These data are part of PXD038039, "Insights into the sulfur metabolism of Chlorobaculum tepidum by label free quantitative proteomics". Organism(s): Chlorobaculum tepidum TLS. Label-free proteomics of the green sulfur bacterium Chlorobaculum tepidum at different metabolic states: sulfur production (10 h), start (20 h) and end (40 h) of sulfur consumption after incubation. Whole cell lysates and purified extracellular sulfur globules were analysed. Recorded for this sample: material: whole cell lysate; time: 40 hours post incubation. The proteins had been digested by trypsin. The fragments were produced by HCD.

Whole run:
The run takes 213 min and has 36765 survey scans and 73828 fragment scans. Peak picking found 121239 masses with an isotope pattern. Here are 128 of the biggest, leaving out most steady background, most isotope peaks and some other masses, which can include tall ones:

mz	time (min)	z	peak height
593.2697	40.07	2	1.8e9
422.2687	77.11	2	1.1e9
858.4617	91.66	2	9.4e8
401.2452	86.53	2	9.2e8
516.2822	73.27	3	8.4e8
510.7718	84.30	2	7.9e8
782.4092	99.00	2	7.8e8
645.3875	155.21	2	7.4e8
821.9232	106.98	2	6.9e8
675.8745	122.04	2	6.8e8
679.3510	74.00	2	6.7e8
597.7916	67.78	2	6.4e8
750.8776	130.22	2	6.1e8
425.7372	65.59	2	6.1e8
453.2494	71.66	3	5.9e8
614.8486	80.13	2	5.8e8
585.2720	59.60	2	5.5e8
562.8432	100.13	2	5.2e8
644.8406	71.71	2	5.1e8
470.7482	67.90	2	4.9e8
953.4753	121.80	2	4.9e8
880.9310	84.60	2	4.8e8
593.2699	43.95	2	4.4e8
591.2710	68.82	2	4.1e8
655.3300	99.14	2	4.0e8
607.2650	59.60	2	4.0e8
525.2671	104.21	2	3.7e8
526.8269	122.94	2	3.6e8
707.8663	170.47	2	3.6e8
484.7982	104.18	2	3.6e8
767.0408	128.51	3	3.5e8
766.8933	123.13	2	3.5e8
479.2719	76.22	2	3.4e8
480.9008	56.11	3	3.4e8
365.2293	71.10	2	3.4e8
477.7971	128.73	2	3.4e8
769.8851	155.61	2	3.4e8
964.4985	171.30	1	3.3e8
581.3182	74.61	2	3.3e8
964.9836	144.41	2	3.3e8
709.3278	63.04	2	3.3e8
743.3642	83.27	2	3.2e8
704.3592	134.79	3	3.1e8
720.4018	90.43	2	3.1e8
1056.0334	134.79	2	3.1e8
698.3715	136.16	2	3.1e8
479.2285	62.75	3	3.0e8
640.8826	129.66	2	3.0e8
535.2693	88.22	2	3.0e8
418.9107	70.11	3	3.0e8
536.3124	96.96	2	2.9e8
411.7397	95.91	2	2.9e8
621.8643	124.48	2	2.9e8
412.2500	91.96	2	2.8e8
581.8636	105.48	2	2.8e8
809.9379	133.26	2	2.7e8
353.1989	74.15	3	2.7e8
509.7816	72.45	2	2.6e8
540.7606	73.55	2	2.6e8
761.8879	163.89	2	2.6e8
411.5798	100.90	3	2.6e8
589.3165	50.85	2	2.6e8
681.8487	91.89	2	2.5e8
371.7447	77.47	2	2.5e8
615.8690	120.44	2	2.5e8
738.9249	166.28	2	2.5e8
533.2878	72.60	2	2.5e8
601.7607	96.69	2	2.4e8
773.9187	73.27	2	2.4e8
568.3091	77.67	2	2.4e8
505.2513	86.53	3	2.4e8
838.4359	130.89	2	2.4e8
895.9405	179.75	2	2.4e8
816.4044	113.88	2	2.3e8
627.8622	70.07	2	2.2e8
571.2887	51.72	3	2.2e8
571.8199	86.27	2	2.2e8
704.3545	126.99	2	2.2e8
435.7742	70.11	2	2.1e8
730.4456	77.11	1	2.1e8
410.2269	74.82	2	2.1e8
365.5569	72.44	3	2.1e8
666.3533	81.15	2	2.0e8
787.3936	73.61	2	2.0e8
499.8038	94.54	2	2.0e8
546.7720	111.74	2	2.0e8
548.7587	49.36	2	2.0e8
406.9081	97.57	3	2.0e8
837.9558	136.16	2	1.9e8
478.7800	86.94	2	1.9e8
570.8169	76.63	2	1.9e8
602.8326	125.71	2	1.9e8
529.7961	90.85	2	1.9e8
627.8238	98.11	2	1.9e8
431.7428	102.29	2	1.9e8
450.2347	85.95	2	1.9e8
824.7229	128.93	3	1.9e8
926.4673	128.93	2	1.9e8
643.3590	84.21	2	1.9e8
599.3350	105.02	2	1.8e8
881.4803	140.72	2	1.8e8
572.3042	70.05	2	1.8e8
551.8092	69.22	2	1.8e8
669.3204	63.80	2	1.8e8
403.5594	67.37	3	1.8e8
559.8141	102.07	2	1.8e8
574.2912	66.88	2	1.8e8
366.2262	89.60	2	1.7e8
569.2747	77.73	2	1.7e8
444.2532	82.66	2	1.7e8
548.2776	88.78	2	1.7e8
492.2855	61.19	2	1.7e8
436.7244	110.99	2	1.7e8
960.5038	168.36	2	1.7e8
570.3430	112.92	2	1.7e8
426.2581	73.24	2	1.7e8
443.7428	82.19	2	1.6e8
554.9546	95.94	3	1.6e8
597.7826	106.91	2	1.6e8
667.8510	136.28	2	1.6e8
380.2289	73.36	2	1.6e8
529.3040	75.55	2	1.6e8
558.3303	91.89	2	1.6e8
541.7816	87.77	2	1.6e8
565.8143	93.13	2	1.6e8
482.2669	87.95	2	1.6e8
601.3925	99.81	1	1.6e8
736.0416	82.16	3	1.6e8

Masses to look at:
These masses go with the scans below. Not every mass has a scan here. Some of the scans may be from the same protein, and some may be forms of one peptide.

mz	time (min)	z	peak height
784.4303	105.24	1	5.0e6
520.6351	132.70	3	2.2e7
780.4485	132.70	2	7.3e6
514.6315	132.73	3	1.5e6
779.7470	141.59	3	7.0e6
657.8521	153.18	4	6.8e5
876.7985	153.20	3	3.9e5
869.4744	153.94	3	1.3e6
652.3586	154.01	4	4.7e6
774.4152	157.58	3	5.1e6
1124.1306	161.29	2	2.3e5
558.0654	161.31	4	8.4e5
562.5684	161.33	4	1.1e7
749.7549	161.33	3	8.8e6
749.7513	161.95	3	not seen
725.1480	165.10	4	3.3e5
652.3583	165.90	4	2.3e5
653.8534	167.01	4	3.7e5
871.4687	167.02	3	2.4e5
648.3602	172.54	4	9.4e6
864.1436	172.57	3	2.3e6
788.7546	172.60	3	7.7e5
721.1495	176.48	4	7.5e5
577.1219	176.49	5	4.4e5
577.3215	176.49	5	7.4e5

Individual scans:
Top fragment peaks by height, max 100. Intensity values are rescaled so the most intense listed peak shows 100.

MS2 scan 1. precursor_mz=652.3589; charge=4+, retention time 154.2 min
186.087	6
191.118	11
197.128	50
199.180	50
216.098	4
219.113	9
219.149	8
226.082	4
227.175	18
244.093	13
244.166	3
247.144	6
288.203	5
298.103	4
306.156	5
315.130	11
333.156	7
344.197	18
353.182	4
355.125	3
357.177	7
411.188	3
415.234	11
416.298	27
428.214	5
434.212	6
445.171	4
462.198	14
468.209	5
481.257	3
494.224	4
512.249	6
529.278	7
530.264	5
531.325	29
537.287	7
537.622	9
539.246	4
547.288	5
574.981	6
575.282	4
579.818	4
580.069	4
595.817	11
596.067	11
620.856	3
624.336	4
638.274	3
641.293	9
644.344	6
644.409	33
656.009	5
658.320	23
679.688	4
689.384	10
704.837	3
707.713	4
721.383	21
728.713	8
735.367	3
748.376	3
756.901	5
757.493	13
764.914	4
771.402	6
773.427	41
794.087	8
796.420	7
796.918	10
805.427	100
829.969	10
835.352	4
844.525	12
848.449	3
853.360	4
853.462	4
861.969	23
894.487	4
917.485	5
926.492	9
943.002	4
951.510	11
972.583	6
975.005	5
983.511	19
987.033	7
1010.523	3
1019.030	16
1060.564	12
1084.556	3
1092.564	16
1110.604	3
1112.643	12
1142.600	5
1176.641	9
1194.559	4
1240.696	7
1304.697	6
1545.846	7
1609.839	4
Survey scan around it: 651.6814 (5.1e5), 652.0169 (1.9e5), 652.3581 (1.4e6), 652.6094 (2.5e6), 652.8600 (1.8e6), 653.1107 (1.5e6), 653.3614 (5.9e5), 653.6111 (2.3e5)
Labelled peaks: 805.427 (y14++) | 197.128 (int(PV)) | 199.180 (a2) | 773.427 (y14-CH4SO++) | 644.409 (y5) | 531.325 (y4) | 416.298 (y3) | 658.320 (int(PVFANE)) | 861.969 (y15++) | 721.383 (y12++) | 983.511 (y17++) | 344.197 (int(PVF)) | 227.175 (b2) | 1092.564 (y19++) | 1019.030 (y18++) | 462.198 (int(FANE)) | 244.093 (int(NE)) | 757.493 (y6) | 844.525 (y7) | 1112.643 (y10-CH4SO) | 1060.564 (y19-CH4SO++) | 596.067 (y21++++ isotope) | 191.118 (int(FA-CO)) | 415.234 (int(PVFA)) | 315.130 (int(ANE)) | 951.510 (y17-CH4SO++) | 595.817 (y21++++) | 829.969 (y15-CH4SO++) | 796.918 (y14-NH3++) | 689.384 (y12-CH4SO++) | 1176.641 (y10) | 219.113 (int(FA)) | 537.622 (y14+++ isotope) | 926.492 (y16++) | 794.087 (y21+++) | 728.713 (y19+++) | 219.149 (int(VF-CO)) | 987.033 (y18-CH4SO++) | 537.287 (y14+++) | 357.177 (int(NEL)) | 1545.846 (y14-CH4SO) | 529.278 (int(PVFAN)) | 796.420 (y14-H2O++) | 333.156 (int(FAN)) | 1240.696 (y11-CH4SO) | 644.344 (y11-NH3++) | 1304.697 (y11) | 247.144 (int(VF)) | 186.087 (int(AN)) | 434.212 (int(PAHQ)) | 972.583 (y8) | 574.981 (y15+++) | 917.485 (y16-H2O++) | 428.214 (int(ANEL)) | 756.901 (y13++) | 306.156 (int(PAH)) | 288.203 (y2) | 656.009 (y17+++) | 975.005 (y17-NH3++) | 679.688 (y18+++) | 1609.839 (y14) | 216.098 (int(QS)) | 894.487 (y16-CH4SO++) | 853.462 (y15-NH3++) | 579.818 (y10-H2O++) | 226.082 (int(NE-H2O)) | 481.257 (y12+++) | 638.274 (int(PAHQGM(+15.99))) | 1010.523 (y18-NH3++)
Suggested sequence: LLPVFANELPAHQGM(+15.99)QSLIDKIR
Estimated probability: 0.99

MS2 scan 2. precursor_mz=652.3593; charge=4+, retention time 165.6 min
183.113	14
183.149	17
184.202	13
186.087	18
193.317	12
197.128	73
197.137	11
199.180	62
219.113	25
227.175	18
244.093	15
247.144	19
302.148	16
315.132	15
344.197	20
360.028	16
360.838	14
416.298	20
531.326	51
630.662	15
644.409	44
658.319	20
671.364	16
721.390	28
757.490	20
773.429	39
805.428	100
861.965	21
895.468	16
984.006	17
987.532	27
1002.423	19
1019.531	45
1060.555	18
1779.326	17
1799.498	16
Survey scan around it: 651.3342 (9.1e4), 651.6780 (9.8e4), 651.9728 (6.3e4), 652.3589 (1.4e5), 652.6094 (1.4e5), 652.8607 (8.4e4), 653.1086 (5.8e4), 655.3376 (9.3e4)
The same precursor as scan 1, but 11 min later. Recurring here: that scan's b2, y3, y4, y5, y6, y12++, y14++ and y15++.
Labelled peaks: 805.428 (y14++) | 199.180 (a2) | 531.326 (y4) | 644.409 (y5) | 773.429 (y14-CH4SO++) | 721.390 (y12++) | 861.965 (y15++) | 344.197 (int(PVF)) | 757.490 (y6) | 416.298 (y3) | 658.319 (int(PVFANE)) | 227.175 (b2) | 315.132 (int(ANE))
Suggested sequence: LLPVFANELPAHQGM(+15.99)QSLIDKIR
Estimated probability: 0.90

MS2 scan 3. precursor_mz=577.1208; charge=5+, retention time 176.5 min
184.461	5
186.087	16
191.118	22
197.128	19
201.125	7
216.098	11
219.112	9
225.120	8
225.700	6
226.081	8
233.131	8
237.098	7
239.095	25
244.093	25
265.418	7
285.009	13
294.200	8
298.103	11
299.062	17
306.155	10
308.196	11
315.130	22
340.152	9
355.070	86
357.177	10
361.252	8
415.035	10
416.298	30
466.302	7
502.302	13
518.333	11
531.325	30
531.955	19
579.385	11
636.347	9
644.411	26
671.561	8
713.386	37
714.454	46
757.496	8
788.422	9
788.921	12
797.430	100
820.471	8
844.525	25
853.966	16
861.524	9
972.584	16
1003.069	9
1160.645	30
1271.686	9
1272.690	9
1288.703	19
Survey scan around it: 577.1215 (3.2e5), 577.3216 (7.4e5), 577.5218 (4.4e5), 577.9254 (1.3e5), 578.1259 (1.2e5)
Compared with scan 2, the neutral mass is about 275.16 Da heavier. Recurring here: scan 2's y3, y4, y5 and y6.
Labelled peaks: 714.454 (b6) | 713.386 (y12++) | 416.298 (y3) | 531.325 (y4) | 1160.645 (y10) | 644.411 (y5) | 244.093 (int(NE)) | 844.525 (y7) | 315.130 (int(ANE)) | 191.118 (int(FA-CO)) | 1288.703 (y11) | 197.128 (int(PV)) | 186.087 (int(AN)) | 972.584 (y8) | 853.966 (y15++) | 788.921 (y14-H2O++ isotope) | 308.196 (b5++) | 518.333 (b4) | 216.098 (int(QS)) | 357.177 (int(NEL)) | 306.155 (int(PAH)) | 861.524 (b7) | 219.112 (int(FA)) | 788.422 (y14-H2O++) | 757.496 (y6) | 226.081 (int(NE-H2O)) | 201.125 (int(SL))
Suggested sequence: YKLLPVFANELPAHQGMQSLIDKIR
Estimated probability: 0.99

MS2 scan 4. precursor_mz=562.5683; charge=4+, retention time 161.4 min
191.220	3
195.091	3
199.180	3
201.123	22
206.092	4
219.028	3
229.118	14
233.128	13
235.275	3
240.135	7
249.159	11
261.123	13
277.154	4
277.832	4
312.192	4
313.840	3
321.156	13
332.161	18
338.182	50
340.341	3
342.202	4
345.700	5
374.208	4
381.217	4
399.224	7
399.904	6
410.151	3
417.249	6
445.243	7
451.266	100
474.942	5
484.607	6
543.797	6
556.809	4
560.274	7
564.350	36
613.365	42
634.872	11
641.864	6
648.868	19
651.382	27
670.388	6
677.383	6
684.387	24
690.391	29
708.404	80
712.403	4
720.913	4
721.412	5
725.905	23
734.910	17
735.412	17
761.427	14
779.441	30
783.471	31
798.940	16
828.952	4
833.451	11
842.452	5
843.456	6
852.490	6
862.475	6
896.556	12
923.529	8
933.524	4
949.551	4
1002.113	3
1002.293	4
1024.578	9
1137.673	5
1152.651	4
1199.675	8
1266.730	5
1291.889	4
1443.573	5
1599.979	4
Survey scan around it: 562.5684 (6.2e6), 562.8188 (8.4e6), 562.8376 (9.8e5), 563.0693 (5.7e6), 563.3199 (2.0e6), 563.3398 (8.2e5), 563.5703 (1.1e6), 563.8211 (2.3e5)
Labelled peaks: 451.266 (y3) | 708.404 (y6) | 338.182 (y2) | 564.350 (y4) | 779.441 (y7) | 690.391 (y6-H2O) | 651.382 (y5) | 684.387 (b12++) | 725.905 (b13-H2O++) | 201.123 (int(SL)) | 648.868 (b11++) | 332.161 (b3) | 735.412 (b13++ isotope) | 734.910 (b13++) | 798.940 (b15++) | 229.118 (int(LD)) | 761.427 (y7-H2O) | 233.128 (int(PY-CO)) | 261.123 (int(PY)) | 321.156 (y2-NH3) | 833.451 (b16-H2O++) | 249.159 (int(YL-CO)) | 560.274 (b5) | 445.243 (b4) | 543.797 (b9++) | 862.475 (y8-H2O) | 417.249 (a4) | 345.700 (y6-H2O++) | 842.452 (b16++) | 949.551 (y17-H2O++) | 277.154 (int(YL)) | 374.208 (int(PYL)) | 381.217 (y7-H2O++)
Suggested sequence: APYLDKLREPLATAGSLLYR
Estimated probability: 0.99

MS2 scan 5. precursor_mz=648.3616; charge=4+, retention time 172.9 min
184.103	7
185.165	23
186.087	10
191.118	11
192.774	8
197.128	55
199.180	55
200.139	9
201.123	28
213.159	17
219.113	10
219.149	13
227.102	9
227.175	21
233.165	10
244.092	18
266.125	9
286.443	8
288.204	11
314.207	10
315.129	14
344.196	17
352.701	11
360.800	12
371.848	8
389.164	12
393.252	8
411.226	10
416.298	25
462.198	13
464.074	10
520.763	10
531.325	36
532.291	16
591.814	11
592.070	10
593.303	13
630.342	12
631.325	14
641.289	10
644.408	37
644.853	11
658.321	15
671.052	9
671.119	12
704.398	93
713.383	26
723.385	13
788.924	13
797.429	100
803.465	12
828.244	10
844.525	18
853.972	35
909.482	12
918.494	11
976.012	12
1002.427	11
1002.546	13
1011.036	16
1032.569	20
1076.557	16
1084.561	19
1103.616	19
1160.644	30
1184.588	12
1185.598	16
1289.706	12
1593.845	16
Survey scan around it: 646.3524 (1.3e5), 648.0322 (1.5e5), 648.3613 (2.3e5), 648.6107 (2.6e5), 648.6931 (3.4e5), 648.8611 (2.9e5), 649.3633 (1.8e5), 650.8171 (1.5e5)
Compared with scan 1, this peptide measures about 15.99 Da lighter. The peaks in common include scan 1's b2, y2, y3, y4, y5 and y7. Moved by the same mass, divided by the ion's charge: scan 1's y10 to 1160.644, y12++ to 713.383, y14 to 1593.845, y14++ to 797.429, y15++ to 853.972.
Labelled peaks: 797.429 (y14++) | 197.128 (int(PV)) | 199.180 (a2) | 644.408 (y5) | 531.325 (y4) | 853.972 (y15++) | 1160.644 (y10) | 201.123 (int(SL)) | 713.383 (y12++) | 416.298 (y3) | 227.175 (b2) | 1103.616 (y9) | 1084.561 (y19++) | 244.092 (int(NE)) | 844.525 (y7) | 344.196 (int(PVF)) | 1011.036 (y18++) | 1593.845 (y14) | 658.321 (int(PVFANE)) | 315.129 (int(ANE)) | 788.924 (y14-NH3++) | 462.198 (int(FANE)) | 723.385 (y19+++) | 909.482 (y16-H2O++) | 644.853 (y11++) | 918.494 (y16++) | 191.118 (int(FA-CO)) | 591.814 (y21++++) | 288.204 (y2) | 314.207 (int(SLI)) | 186.087 (int(AN)) | 219.113 (int(FA)) | 411.226 (int(ELPA)) | 592.070 (y21++++ isotope) | 200.139 (y3-NH3++) | 266.125 (int(HQ))
Suggested sequence: LLPVFANELPAHQGMQSLIDKIR
Estimated probability: 0.99

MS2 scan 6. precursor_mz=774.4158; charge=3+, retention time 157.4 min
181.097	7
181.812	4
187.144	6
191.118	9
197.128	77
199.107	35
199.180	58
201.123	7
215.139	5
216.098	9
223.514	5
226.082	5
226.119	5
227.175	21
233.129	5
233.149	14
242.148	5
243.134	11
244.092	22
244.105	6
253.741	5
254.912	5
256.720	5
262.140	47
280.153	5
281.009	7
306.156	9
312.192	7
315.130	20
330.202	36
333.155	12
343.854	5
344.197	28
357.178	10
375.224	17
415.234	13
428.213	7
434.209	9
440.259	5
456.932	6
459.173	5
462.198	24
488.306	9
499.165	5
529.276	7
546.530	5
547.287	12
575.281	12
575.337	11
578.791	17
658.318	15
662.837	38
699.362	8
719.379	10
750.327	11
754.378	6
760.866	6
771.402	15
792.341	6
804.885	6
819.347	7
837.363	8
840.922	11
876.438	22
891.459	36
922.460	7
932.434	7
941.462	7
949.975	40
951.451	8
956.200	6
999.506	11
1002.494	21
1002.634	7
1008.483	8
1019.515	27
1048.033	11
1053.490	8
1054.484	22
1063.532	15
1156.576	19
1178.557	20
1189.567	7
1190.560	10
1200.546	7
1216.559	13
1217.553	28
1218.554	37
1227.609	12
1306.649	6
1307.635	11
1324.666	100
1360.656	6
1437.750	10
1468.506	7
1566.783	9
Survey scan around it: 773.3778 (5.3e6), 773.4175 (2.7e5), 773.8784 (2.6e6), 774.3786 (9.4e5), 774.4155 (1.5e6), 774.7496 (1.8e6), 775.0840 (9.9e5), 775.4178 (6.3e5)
Compared with scan 5, this peptide measures about 269.19 Da lighter. Recurring here: that scan's b2. Moved by the same mass, divided by the ion's charge: scan 5's y4 to 262.140 (y2 here), y5 to 375.224 (y3 here), y7 to 575.337 (y5 here), y10 to 891.459 (y8 here), y12++ to 578.791 (y10++ here).
Labelled peaks: 1324.666 (y12) | 197.128 (int(PV)) | 199.180 (a2) | 262.140 (y2) | 949.975 (y17++) | 662.837 (y12++) | 891.459 (y8) | 344.197 (int(PVF)) | 1019.515 (y9) | 462.198 (int(FANE)) | 244.092 (int(NE)) | 876.438 (y16++) | 1002.494 (y9-NH3) | 227.175 (b2) | 315.130 (int(ANE)) | 1156.576 (y10) | 578.791 (y10++) | 375.224 (y3) | 658.318 (int(PVFANE)) | 415.234 (int(PVFA)) | 333.155 (int(FAN)) | 1227.609 (y11) | 1307.635 (y12-NH3) | 840.922 (y15++) | 243.134 (int(EL)) | 1048.033 (y19++) | 999.506 (y18++) | 575.337 (y5) | 357.178 (int(NEL)) | 1437.750 (y13) | 719.379 (y13++) | 216.098 (int(QS)) | 1566.783 (y14) | 306.156 (int(PAH)) | 488.306 (y4) | 428.213 (int(ANEL)) | 941.462 (y17-NH3++) | 201.123 (int(SL)) | 529.276 (int(PVFAN)) | 1306.649 (y12-H2O) | 215.139 (int(EL-CO)) | 226.082 (int(NE-H2O))
Suggested sequence: LLPVFANELPAHQGMQSLIDK
Estimated probability: 0.99

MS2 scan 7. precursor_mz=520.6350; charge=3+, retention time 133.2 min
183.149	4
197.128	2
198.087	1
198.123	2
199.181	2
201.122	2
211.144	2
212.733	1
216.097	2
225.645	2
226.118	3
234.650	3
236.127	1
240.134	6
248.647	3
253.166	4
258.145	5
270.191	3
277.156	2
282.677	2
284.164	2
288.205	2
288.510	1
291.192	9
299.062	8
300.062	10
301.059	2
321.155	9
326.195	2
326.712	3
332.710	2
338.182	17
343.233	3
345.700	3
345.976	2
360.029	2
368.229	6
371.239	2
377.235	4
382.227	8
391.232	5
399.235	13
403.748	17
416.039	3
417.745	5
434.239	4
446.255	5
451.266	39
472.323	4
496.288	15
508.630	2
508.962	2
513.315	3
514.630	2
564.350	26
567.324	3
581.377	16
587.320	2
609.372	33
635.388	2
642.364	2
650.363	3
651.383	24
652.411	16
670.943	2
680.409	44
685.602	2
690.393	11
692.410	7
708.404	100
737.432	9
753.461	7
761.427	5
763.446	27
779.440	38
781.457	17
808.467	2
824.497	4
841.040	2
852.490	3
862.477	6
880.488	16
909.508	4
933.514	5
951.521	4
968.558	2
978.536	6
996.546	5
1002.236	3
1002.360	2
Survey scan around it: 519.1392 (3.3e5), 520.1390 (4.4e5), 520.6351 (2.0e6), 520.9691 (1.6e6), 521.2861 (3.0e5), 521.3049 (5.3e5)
Relative to scan 4, this peptide measures about 687.36 Da lighter. Shared peaks include that scan's y2, y3, y4, y5, y6 and y7. Moved by the same mass, divided by the ion's charge: that scan's b13++ to 391.232 (b7++ here).
Labelled peaks: 708.404 (y6) | 680.409 (b6) | 451.266 (y3) | 779.440 (y7) | 609.372 (b5) | 763.446 (b7-H2O) | 564.350 (y4) | 651.383 (y5) | 338.182 (y2) | 781.457 (b7) | 581.377 (a5) | 652.411 (a6) | 880.488 (y8) | 496.288 (b4) | 399.235 (b3) | 690.393 (y6-H2O) | 321.155 (y2-NH3) | 382.227 (b7-H2O++) | 753.461 (a7) | 862.477 (y8-H2O) | 978.536 (b10-H2O) | 240.134 (b4-NH3++) | 933.514 (y9-H2O) | 391.232 (b7++) | 761.427 (y7-H2O) | 258.145 (int(GSL)) | 996.546 (b10) | 446.255 (b9-H2O++) | 417.745 (b8-H2O++) | 183.149 (int(PL-CO)) | 951.521 (y9) | 824.497 (a8) | 253.166 (b2-NH3) | 909.508 (b9) | 434.239 (y3-NH3) | 270.191 (b2) | 248.647 (b4++) | 852.490 (b8) | 345.700 (y6-H2O++) | 216.097 (int(AGS)) | 968.558 (a10) | 371.239 (a3) | 201.122 (int(SL)) | 282.677 (y4++) | 277.156 (int(LY)) | 211.144 (int(PL)) | 514.630 (parent-H2O+++) | 326.195 (y5++) | 198.087 (int(AGS-H2O))
Suggested sequence: LREPLATAGSLLYR
Estimated probability: 0.99

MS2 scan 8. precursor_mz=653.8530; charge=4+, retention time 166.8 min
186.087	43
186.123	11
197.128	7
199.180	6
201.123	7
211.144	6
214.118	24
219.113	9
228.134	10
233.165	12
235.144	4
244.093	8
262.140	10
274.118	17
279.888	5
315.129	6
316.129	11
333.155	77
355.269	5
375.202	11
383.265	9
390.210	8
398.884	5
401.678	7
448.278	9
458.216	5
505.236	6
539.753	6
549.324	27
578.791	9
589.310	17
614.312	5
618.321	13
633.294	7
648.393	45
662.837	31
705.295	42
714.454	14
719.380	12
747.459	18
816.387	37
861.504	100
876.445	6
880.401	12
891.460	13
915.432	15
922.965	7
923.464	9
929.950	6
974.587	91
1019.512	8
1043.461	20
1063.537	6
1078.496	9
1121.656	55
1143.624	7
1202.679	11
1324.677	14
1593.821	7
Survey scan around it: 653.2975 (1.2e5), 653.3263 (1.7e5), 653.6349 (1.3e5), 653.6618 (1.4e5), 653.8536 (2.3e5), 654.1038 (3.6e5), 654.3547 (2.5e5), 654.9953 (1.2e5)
Against scan 3, this peptide measures about 269.18 Da lighter. Shared peaks include scan 3's b6. Moved by the same mass, divided by the ion's charge: scan 3's y4 to 262.140 (y2 here), y10 to 891.460 (y8 here), y11 to 1019.512 (y9 here), y12++ to 578.791 (y10++ here), y15++ to 719.380 (y13++ here).
Labelled peaks: 662.837 (y12++) | 1324.677 (y12) | 714.454 (b6) | 891.460 (y8) | 719.380 (y13++) | 262.140 (y2) | 578.791 (y10++) | 1019.512 (y9) | 876.445 (y16++) | 614.312 (y11++)
Suggested sequence: YKLLPVFANELPAHQGMQSLIDK
Estimated probability: 0.90

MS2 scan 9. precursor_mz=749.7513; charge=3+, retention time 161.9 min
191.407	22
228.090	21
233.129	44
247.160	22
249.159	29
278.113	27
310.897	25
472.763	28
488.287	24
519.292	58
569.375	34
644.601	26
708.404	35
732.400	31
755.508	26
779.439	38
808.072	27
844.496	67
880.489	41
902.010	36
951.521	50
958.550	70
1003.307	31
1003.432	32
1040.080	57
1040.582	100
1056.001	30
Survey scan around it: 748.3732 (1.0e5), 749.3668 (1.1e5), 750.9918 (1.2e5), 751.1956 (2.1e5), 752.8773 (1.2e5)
Compared with scan 7, this peptide measures about 687.35 Da heavier. Recurring here: scan 7's y6, y7, y8 and y9.
Labelled peaks: 1040.582 (y18++ isotope) | 958.550 (y17++) | 844.496 (y15++) | 1040.080 (y18++) | 951.521 (y9) | 880.489 (y8) | 779.439 (y7) | 902.010 (y16++) | 708.404 (y6)
Suggested sequence: APYLDKLREPLATAGSLLYR
Estimated probability: 0.90

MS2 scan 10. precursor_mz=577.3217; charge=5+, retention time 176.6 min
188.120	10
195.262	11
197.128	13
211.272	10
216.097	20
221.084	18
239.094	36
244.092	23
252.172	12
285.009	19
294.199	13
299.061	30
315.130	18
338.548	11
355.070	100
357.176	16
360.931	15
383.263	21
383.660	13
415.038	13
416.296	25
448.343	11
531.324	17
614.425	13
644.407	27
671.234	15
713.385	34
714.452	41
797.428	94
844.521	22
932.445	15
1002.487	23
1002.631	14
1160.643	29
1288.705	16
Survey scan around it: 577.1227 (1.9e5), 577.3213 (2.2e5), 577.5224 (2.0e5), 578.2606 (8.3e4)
Labelled peaks: 714.452 (b6) | 713.385 (y12++) | 1160.643 (y10) | 644.407 (y5) | 416.296 (y3) | 844.521 (y7) | 315.130 (int(ANE)) | 531.324 (y4) | 357.176 (int(NEL))
Suggested sequence: YKLLPVFANELPAHQGMQSLIDKIR as its M+1 isotope
Estimated probability: 0.90

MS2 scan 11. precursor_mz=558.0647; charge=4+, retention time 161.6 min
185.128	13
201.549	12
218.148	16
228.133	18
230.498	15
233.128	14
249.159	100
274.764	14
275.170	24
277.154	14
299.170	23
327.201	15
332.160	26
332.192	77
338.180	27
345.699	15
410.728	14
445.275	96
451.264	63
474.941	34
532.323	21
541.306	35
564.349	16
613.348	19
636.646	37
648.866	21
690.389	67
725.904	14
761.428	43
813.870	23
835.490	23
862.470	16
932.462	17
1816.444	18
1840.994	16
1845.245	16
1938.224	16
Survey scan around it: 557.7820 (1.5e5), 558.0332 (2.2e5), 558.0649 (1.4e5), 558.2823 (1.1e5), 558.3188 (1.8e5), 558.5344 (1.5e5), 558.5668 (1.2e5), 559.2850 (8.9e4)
Labelled peaks: 690.389 (y6) | 451.264 (y3) | 761.428 (y7) | 338.180 (y2) | 332.160 (b3) | 835.490 (y15++) | 648.866 (b11++) | 862.470 (y8) | 564.349 (y4) | 345.699 (y6++) | 725.904 (b13-H2O++)
Suggested sequence: APYLDKLREPLATAGS(-18.01)LLYR
Estimated probability: 0.40

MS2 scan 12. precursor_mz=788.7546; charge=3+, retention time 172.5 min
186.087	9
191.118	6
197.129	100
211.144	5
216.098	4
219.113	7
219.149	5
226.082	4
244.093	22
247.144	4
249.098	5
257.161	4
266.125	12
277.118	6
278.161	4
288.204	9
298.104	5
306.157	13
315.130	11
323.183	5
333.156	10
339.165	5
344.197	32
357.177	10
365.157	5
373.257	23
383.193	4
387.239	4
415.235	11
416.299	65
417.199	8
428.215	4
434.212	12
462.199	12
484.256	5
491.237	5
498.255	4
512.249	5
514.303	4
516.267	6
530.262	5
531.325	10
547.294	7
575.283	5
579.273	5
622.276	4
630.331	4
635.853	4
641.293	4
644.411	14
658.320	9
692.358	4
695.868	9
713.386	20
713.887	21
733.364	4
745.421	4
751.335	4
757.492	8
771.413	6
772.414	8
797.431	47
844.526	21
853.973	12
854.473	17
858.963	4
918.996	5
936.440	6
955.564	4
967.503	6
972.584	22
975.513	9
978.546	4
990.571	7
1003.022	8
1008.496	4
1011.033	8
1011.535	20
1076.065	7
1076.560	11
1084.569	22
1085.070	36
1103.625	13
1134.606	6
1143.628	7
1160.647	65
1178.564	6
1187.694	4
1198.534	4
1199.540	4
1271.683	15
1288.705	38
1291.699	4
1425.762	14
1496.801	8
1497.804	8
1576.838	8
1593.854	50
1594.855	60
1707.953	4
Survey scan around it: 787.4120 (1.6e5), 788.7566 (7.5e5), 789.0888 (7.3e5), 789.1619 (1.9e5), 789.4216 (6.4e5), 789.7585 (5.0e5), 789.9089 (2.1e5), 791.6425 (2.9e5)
Relative to scan 5, this peptide measures about 226.18 Da lighter. Recurring here: that scan's y9, y10, y12++, y14, y14++, y15++, y18++ and y19++.
Labelled peaks: 197.129 (b2) | 416.299 (y3) | 1160.647 (y10) | 1594.855 (y14 isotope) | 1593.854 (y14) | 797.431 (y14++) | 1288.705 (y11) | 1085.070 (y19++ isotope) | 344.197 (b3) | 972.584 (y8) | 244.093 (int(NE)) | 1084.569 (y19++) | 844.526 (y7) | 713.887 (y12++ isotope) | 713.386 (y12++) | 854.473 (y15++ isotope) | 1271.683 (y11-NH3) | 644.411 (y5) | 1425.762 (y12) | 1103.625 (y9) | 306.157 (int(PAH)) | 462.199 (int(FANE)) | 266.125 (int(HQ)) | 853.973 (y15++) | 434.212 (int(PAHQ)) | 315.130 (int(ANE)) | 1076.560 (b10) | 415.235 (b4) | 333.156 (int(FAN)) | 531.325 (y4) | 357.177 (int(NEL)) | 975.513 (y17++) | 658.320 (b6) | 288.204 (y2) | 186.087 (int(AN)) | 1011.033 (y18++) | 1576.838 (y14-NH3) | 1497.804 (y13 isotope) | 757.492 (y6) | 1496.801 (y13) | 1143.628 (y10-NH3) | 219.113 (int(FA)) | 1076.065 (y19-NH3++) | 191.118 (int(FA-CO)) | 512.249 (b5-NH3) | 530.262 (b10-NH3++) | 219.149 (int(VF-CO)) | 211.144 (int(LP)) | 339.165 (int(NEL-H2O)) | 491.237 (int(PAHQG)) | 247.144 (int(VF)) | 226.082 (int(NE-H2O)) | 216.098 (int(QS)) | 955.564 (y8-NH3) | 641.293 (b6-NH3) | 635.853 (y11-H2O++) | 387.239 (a4) | 257.161 (y4-H2O++) | 428.215 (int(ANEL)) | 622.276 (int(PAHQGM)) | 514.303 (y4-NH3)
Suggested sequence: PVFANELPAHQGMQSLIDKIR
Estimated probability: 0.99

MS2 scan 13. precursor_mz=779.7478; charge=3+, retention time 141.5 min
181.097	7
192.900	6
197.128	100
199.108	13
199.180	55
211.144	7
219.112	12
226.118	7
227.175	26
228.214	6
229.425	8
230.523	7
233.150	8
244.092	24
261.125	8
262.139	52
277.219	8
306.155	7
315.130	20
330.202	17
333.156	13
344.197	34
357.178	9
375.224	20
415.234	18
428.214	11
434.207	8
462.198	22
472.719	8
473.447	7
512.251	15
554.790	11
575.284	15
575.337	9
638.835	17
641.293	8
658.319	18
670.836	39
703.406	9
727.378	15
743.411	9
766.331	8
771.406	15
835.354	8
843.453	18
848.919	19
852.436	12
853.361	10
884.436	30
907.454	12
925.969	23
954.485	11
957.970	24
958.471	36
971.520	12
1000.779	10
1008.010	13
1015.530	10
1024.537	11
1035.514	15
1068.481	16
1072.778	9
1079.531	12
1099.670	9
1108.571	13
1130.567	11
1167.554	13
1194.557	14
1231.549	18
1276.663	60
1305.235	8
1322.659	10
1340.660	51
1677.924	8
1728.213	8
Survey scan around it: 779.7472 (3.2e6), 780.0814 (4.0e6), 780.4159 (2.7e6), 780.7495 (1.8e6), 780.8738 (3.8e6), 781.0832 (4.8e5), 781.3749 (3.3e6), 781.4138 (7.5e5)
Compared with scan 6, the neutral mass is about 16.00 Da heavier. Shared peaks include that scan's b2, y2, y3 and y5. Shifted by that mass, divided by the ion's charge: that scan's y8 to 907.454, y9 to 1035.514, y12 to 1340.660, y12++ to 670.836, y13++ to 727.378.
Labelled peaks: 1276.663 (y12-CH4SO) | 199.180 (a2) | 262.139 (y2) | 1340.660 (y12) | 670.836 (y12++) | 958.471 (y17++ isotope) | 344.197 (int(PVF)) | 884.436 (y16++) | 227.175 (b2) | 957.970 (y17++) | 925.969 (y17-CH4SO++) | 462.198 (int(FANE)) | 315.130 (int(ANE)) | 375.224 (y3) | 848.919 (y15++) | 658.319 (int(PVFANE)) | 843.453 (y8-CH4SO) | 415.234 (int(PVFA)) | 638.835 (y12-CH4SO++) | 727.378 (y13++) | 1035.514 (y9) | 333.156 (int(FAN)) | 1108.571 (y10-CH4SO) | 907.454 (y8) | 852.436 (y16-CH4SO++) | 971.520 (y9-CH4SO) | 428.214 (int(ANEL)) | 1322.659 (y12-H2O) | 357.178 (int(NEL)) | 575.337 (y5) | 306.155 (int(PAH))
Suggested sequence: LLPVFANELPAHQGM(+15.99)QSLIDK
Estimated probability: 0.99

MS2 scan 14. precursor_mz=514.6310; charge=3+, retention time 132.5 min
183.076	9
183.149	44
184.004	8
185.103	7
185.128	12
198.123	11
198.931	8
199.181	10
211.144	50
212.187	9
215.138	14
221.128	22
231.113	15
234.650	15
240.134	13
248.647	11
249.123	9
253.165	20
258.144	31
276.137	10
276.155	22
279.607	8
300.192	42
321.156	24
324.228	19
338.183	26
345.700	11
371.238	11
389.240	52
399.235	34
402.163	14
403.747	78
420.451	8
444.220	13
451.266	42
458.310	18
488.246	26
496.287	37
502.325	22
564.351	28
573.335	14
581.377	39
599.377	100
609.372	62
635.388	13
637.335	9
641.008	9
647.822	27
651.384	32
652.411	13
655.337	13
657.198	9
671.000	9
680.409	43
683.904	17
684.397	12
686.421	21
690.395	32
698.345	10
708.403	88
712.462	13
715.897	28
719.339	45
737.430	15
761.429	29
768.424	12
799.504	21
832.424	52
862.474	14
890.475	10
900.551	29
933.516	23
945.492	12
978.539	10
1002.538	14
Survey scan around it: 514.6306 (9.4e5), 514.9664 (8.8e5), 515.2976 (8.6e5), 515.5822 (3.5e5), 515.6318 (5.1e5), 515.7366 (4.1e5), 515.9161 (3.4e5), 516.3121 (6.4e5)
Labelled peaks: no assignments
Suggested sequence: no confident match

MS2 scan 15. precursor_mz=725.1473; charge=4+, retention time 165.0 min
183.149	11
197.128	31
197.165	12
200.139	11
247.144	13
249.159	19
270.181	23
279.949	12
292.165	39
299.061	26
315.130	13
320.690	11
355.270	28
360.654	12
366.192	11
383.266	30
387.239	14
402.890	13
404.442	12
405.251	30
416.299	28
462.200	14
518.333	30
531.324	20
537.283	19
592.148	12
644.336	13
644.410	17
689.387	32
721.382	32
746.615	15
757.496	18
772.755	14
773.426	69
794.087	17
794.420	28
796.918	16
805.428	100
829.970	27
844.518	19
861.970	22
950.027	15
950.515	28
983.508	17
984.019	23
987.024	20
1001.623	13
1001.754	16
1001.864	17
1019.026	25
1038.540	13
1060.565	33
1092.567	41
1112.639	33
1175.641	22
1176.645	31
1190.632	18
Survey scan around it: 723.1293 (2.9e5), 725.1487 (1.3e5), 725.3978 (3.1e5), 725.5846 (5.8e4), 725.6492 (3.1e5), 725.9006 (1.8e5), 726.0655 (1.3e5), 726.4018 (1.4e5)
Relative to scan 3, this peptide measures about 15.99 Da heavier. Shared peaks include that scan's b4, y3, y4, y5, y6 and y7. Moved by the same mass, divided by the ion's charge: that scan's y10 to 1176.645, y12++ to 721.382, y15++ to 861.970.
Labelled peaks: 805.428 (y14++) | 773.426 (y14-CH4SO++) | 1092.567 (y19++) | 292.165 (b2) | 1112.639 (y10-CH4SO) | 1060.565 (y19-CH4SO++) | 689.387 (y12-CH4SO++) | 721.382 (y12++) | 197.128 (int(PV)) | 1176.645 (y10) | 405.251 (b3) | 518.333 (b4) | 416.299 (y3) | 794.420 (y21+++ isotope) | 355.270 (int(KLL)) | 829.970 (y15-CH4SO++) | 1019.026 (y18++) | 1175.641 (b10) | 861.970 (y15++) | 531.324 (y4) | 537.283 (y14+++) | 844.518 (y7) | 757.496 (y6) | 1190.632 (y21++) | 983.508 (y17++) | 644.410 (y5) | 794.087 (y21+++) | 796.918 (y14-NH3++) | 387.239 (b3-H2O) | 462.200 (int(FANE)) | 247.144 (int(VF)) | 315.130 (int(ANE)) | 644.336 (y11-NH3++) | 200.139 (y3-NH3++)
Suggested sequence: YKLLPVFANELPAHQGM(+15.99)QSLIDKIR
Estimated probability: 0.99

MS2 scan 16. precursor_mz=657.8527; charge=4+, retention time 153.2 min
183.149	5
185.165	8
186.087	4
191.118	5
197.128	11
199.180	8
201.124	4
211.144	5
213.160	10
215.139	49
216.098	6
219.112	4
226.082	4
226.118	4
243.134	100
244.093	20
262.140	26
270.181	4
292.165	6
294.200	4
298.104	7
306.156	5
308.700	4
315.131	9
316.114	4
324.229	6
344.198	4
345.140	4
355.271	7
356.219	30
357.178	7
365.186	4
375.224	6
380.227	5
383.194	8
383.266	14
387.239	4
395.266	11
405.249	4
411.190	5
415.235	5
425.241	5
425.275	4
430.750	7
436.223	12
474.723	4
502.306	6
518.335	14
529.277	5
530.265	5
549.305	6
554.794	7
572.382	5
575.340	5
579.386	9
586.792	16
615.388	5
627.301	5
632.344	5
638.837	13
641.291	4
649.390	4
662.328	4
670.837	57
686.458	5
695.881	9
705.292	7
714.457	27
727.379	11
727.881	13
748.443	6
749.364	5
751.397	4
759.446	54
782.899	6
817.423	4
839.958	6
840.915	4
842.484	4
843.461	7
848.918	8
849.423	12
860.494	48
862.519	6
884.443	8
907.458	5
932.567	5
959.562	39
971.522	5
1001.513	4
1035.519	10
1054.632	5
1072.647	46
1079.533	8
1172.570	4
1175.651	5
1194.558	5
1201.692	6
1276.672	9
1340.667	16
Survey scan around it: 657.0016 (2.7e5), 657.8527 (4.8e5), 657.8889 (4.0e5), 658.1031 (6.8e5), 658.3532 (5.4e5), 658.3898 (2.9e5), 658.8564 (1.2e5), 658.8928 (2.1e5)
Relative to scan 8, this peptide measures about 16.00 Da heavier. The peaks in common include scan 8's b6 and y2. Shifted by that mass, divided by the ion's charge: scan 8's y8 to 907.458, y9 to 1035.519, y10++ to 586.792, y12 to 1340.667, y12++ to 670.837.
Labelled peaks: 670.837 (y12++) | 714.457 (b6) | 262.140 (y2) | 586.792 (y10++) | 1340.667 (y12) | 518.335 (b4) | 638.837 (y12-CH4SO++) | 727.881 (y13++ isotope) | 849.423 (y15++ isotope) | 727.379 (y13++) | 1035.519 (y9) | 315.131 (int(ANE)) | 1276.672 (y12-CH4SO) | 848.918 (y15++) | 884.443 (y16++) | 843.461 (y8-CH4SO) | 355.271 (int(KLL)) | 357.178 (int(NEL)) | 554.794 (y10-CH4SO++) | 782.899 (y14-H2O++) | 292.165 (b2) | 324.229 (int(LLP)) | 375.224 (y3) | 529.277 (int(PVFAN)) | 907.458 (y8) | 415.235 (int(PVFA)) | 932.567 (b8) | 306.156 (int(PAH)) | 1175.651 (b10) | 971.522 (y9-CH4SO) | 686.458 (a6) | 575.340 (y5) | 615.388 (b5) | 405.249 (b3) | 1172.570 (y10) | 344.198 (int(PVF)) | 387.239 (b3-H2O) | 662.328 (y12-NH3++)
Suggested sequence: YKLLPVFANELPAHQGM(+15.99)QSLIDK
Estimated probability: 0.99
Likely interfering peptide: IEIVTPLIAMSK (2+, m/z 657.89): 243.134 (b2) | 356.219 (b3) | 365.186 (y3) | 436.223 (y4) | 549.305 (y5) | 759.446 (y7) | 860.494 (y8) | 959.562 (y9) | 1072.647 (y10) | 1201.692 (y11)

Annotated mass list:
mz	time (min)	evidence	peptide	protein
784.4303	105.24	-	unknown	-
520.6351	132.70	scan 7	LREPLATAGSLLYR	soxB
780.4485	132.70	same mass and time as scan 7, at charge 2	LREPLATAGSLLYR	soxB
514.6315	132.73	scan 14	unknown	-
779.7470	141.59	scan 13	LLPVFANELPAHQGM(+15.99)QSLIDK	soxB
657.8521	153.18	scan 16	YKLLPVFANELPAHQGM(+15.99)QSLIDK	soxB
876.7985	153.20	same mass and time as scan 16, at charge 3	YKLLPVFANELPAHQGM(+15.99)QSLIDK	soxB
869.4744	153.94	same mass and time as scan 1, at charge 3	LLPVFANELPAHQGM(+15.99)QSLIDKIR	soxB
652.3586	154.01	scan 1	LLPVFANELPAHQGM(+15.99)QSLIDKIR	soxB
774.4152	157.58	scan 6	LLPVFANELPAHQGMQSLIDK	soxB
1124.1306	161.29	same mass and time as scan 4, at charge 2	APYLDKLREPLATAGSLLYR	soxB
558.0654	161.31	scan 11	APYLDKLREPLATAGS(-18.01)LLYR (only a guess)	soxB, if the peptide is right
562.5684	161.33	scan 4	APYLDKLREPLATAGSLLYR	soxB
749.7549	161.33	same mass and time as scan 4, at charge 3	APYLDKLREPLATAGSLLYR	soxB
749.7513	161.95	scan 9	APYLDKLREPLATAGSLLYR	soxB
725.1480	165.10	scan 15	YKLLPVFANELPAHQGM(+15.99)QSLIDKIR	soxB
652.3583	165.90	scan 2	LLPVFANELPAHQGM(+15.99)QSLIDKIR	soxB
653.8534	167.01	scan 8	YKLLPVFANELPAHQGMQSLIDK	soxB
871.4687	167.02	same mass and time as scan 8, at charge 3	YKLLPVFANELPAHQGMQSLIDK	soxB
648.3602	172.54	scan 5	LLPVFANELPAHQGMQSLIDKIR	soxB
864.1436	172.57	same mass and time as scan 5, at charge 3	LLPVFANELPAHQGMQSLIDKIR	soxB
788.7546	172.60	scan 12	PVFANELPAHQGMQSLIDKIR	soxB
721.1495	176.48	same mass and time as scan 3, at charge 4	YKLLPVFANELPAHQGMQSLIDKIR	soxB
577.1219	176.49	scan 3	YKLLPVFANELPAHQGMQSLIDKIR	soxB
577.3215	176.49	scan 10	YKLLPVFANELPAHQGMQSLIDKIR as its M+1 isotope	soxB

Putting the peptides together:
- Scans 1, 2, 3, 4, 5, 6, 7, 8, 9, 10, 12, 13, 15 and 16: 7 peptides of Sulfur oxidation protein SoxB (soxB, Q8KDM5). These scans cover residues 390-434 of its 616 residues. Scan 11 may belong here too.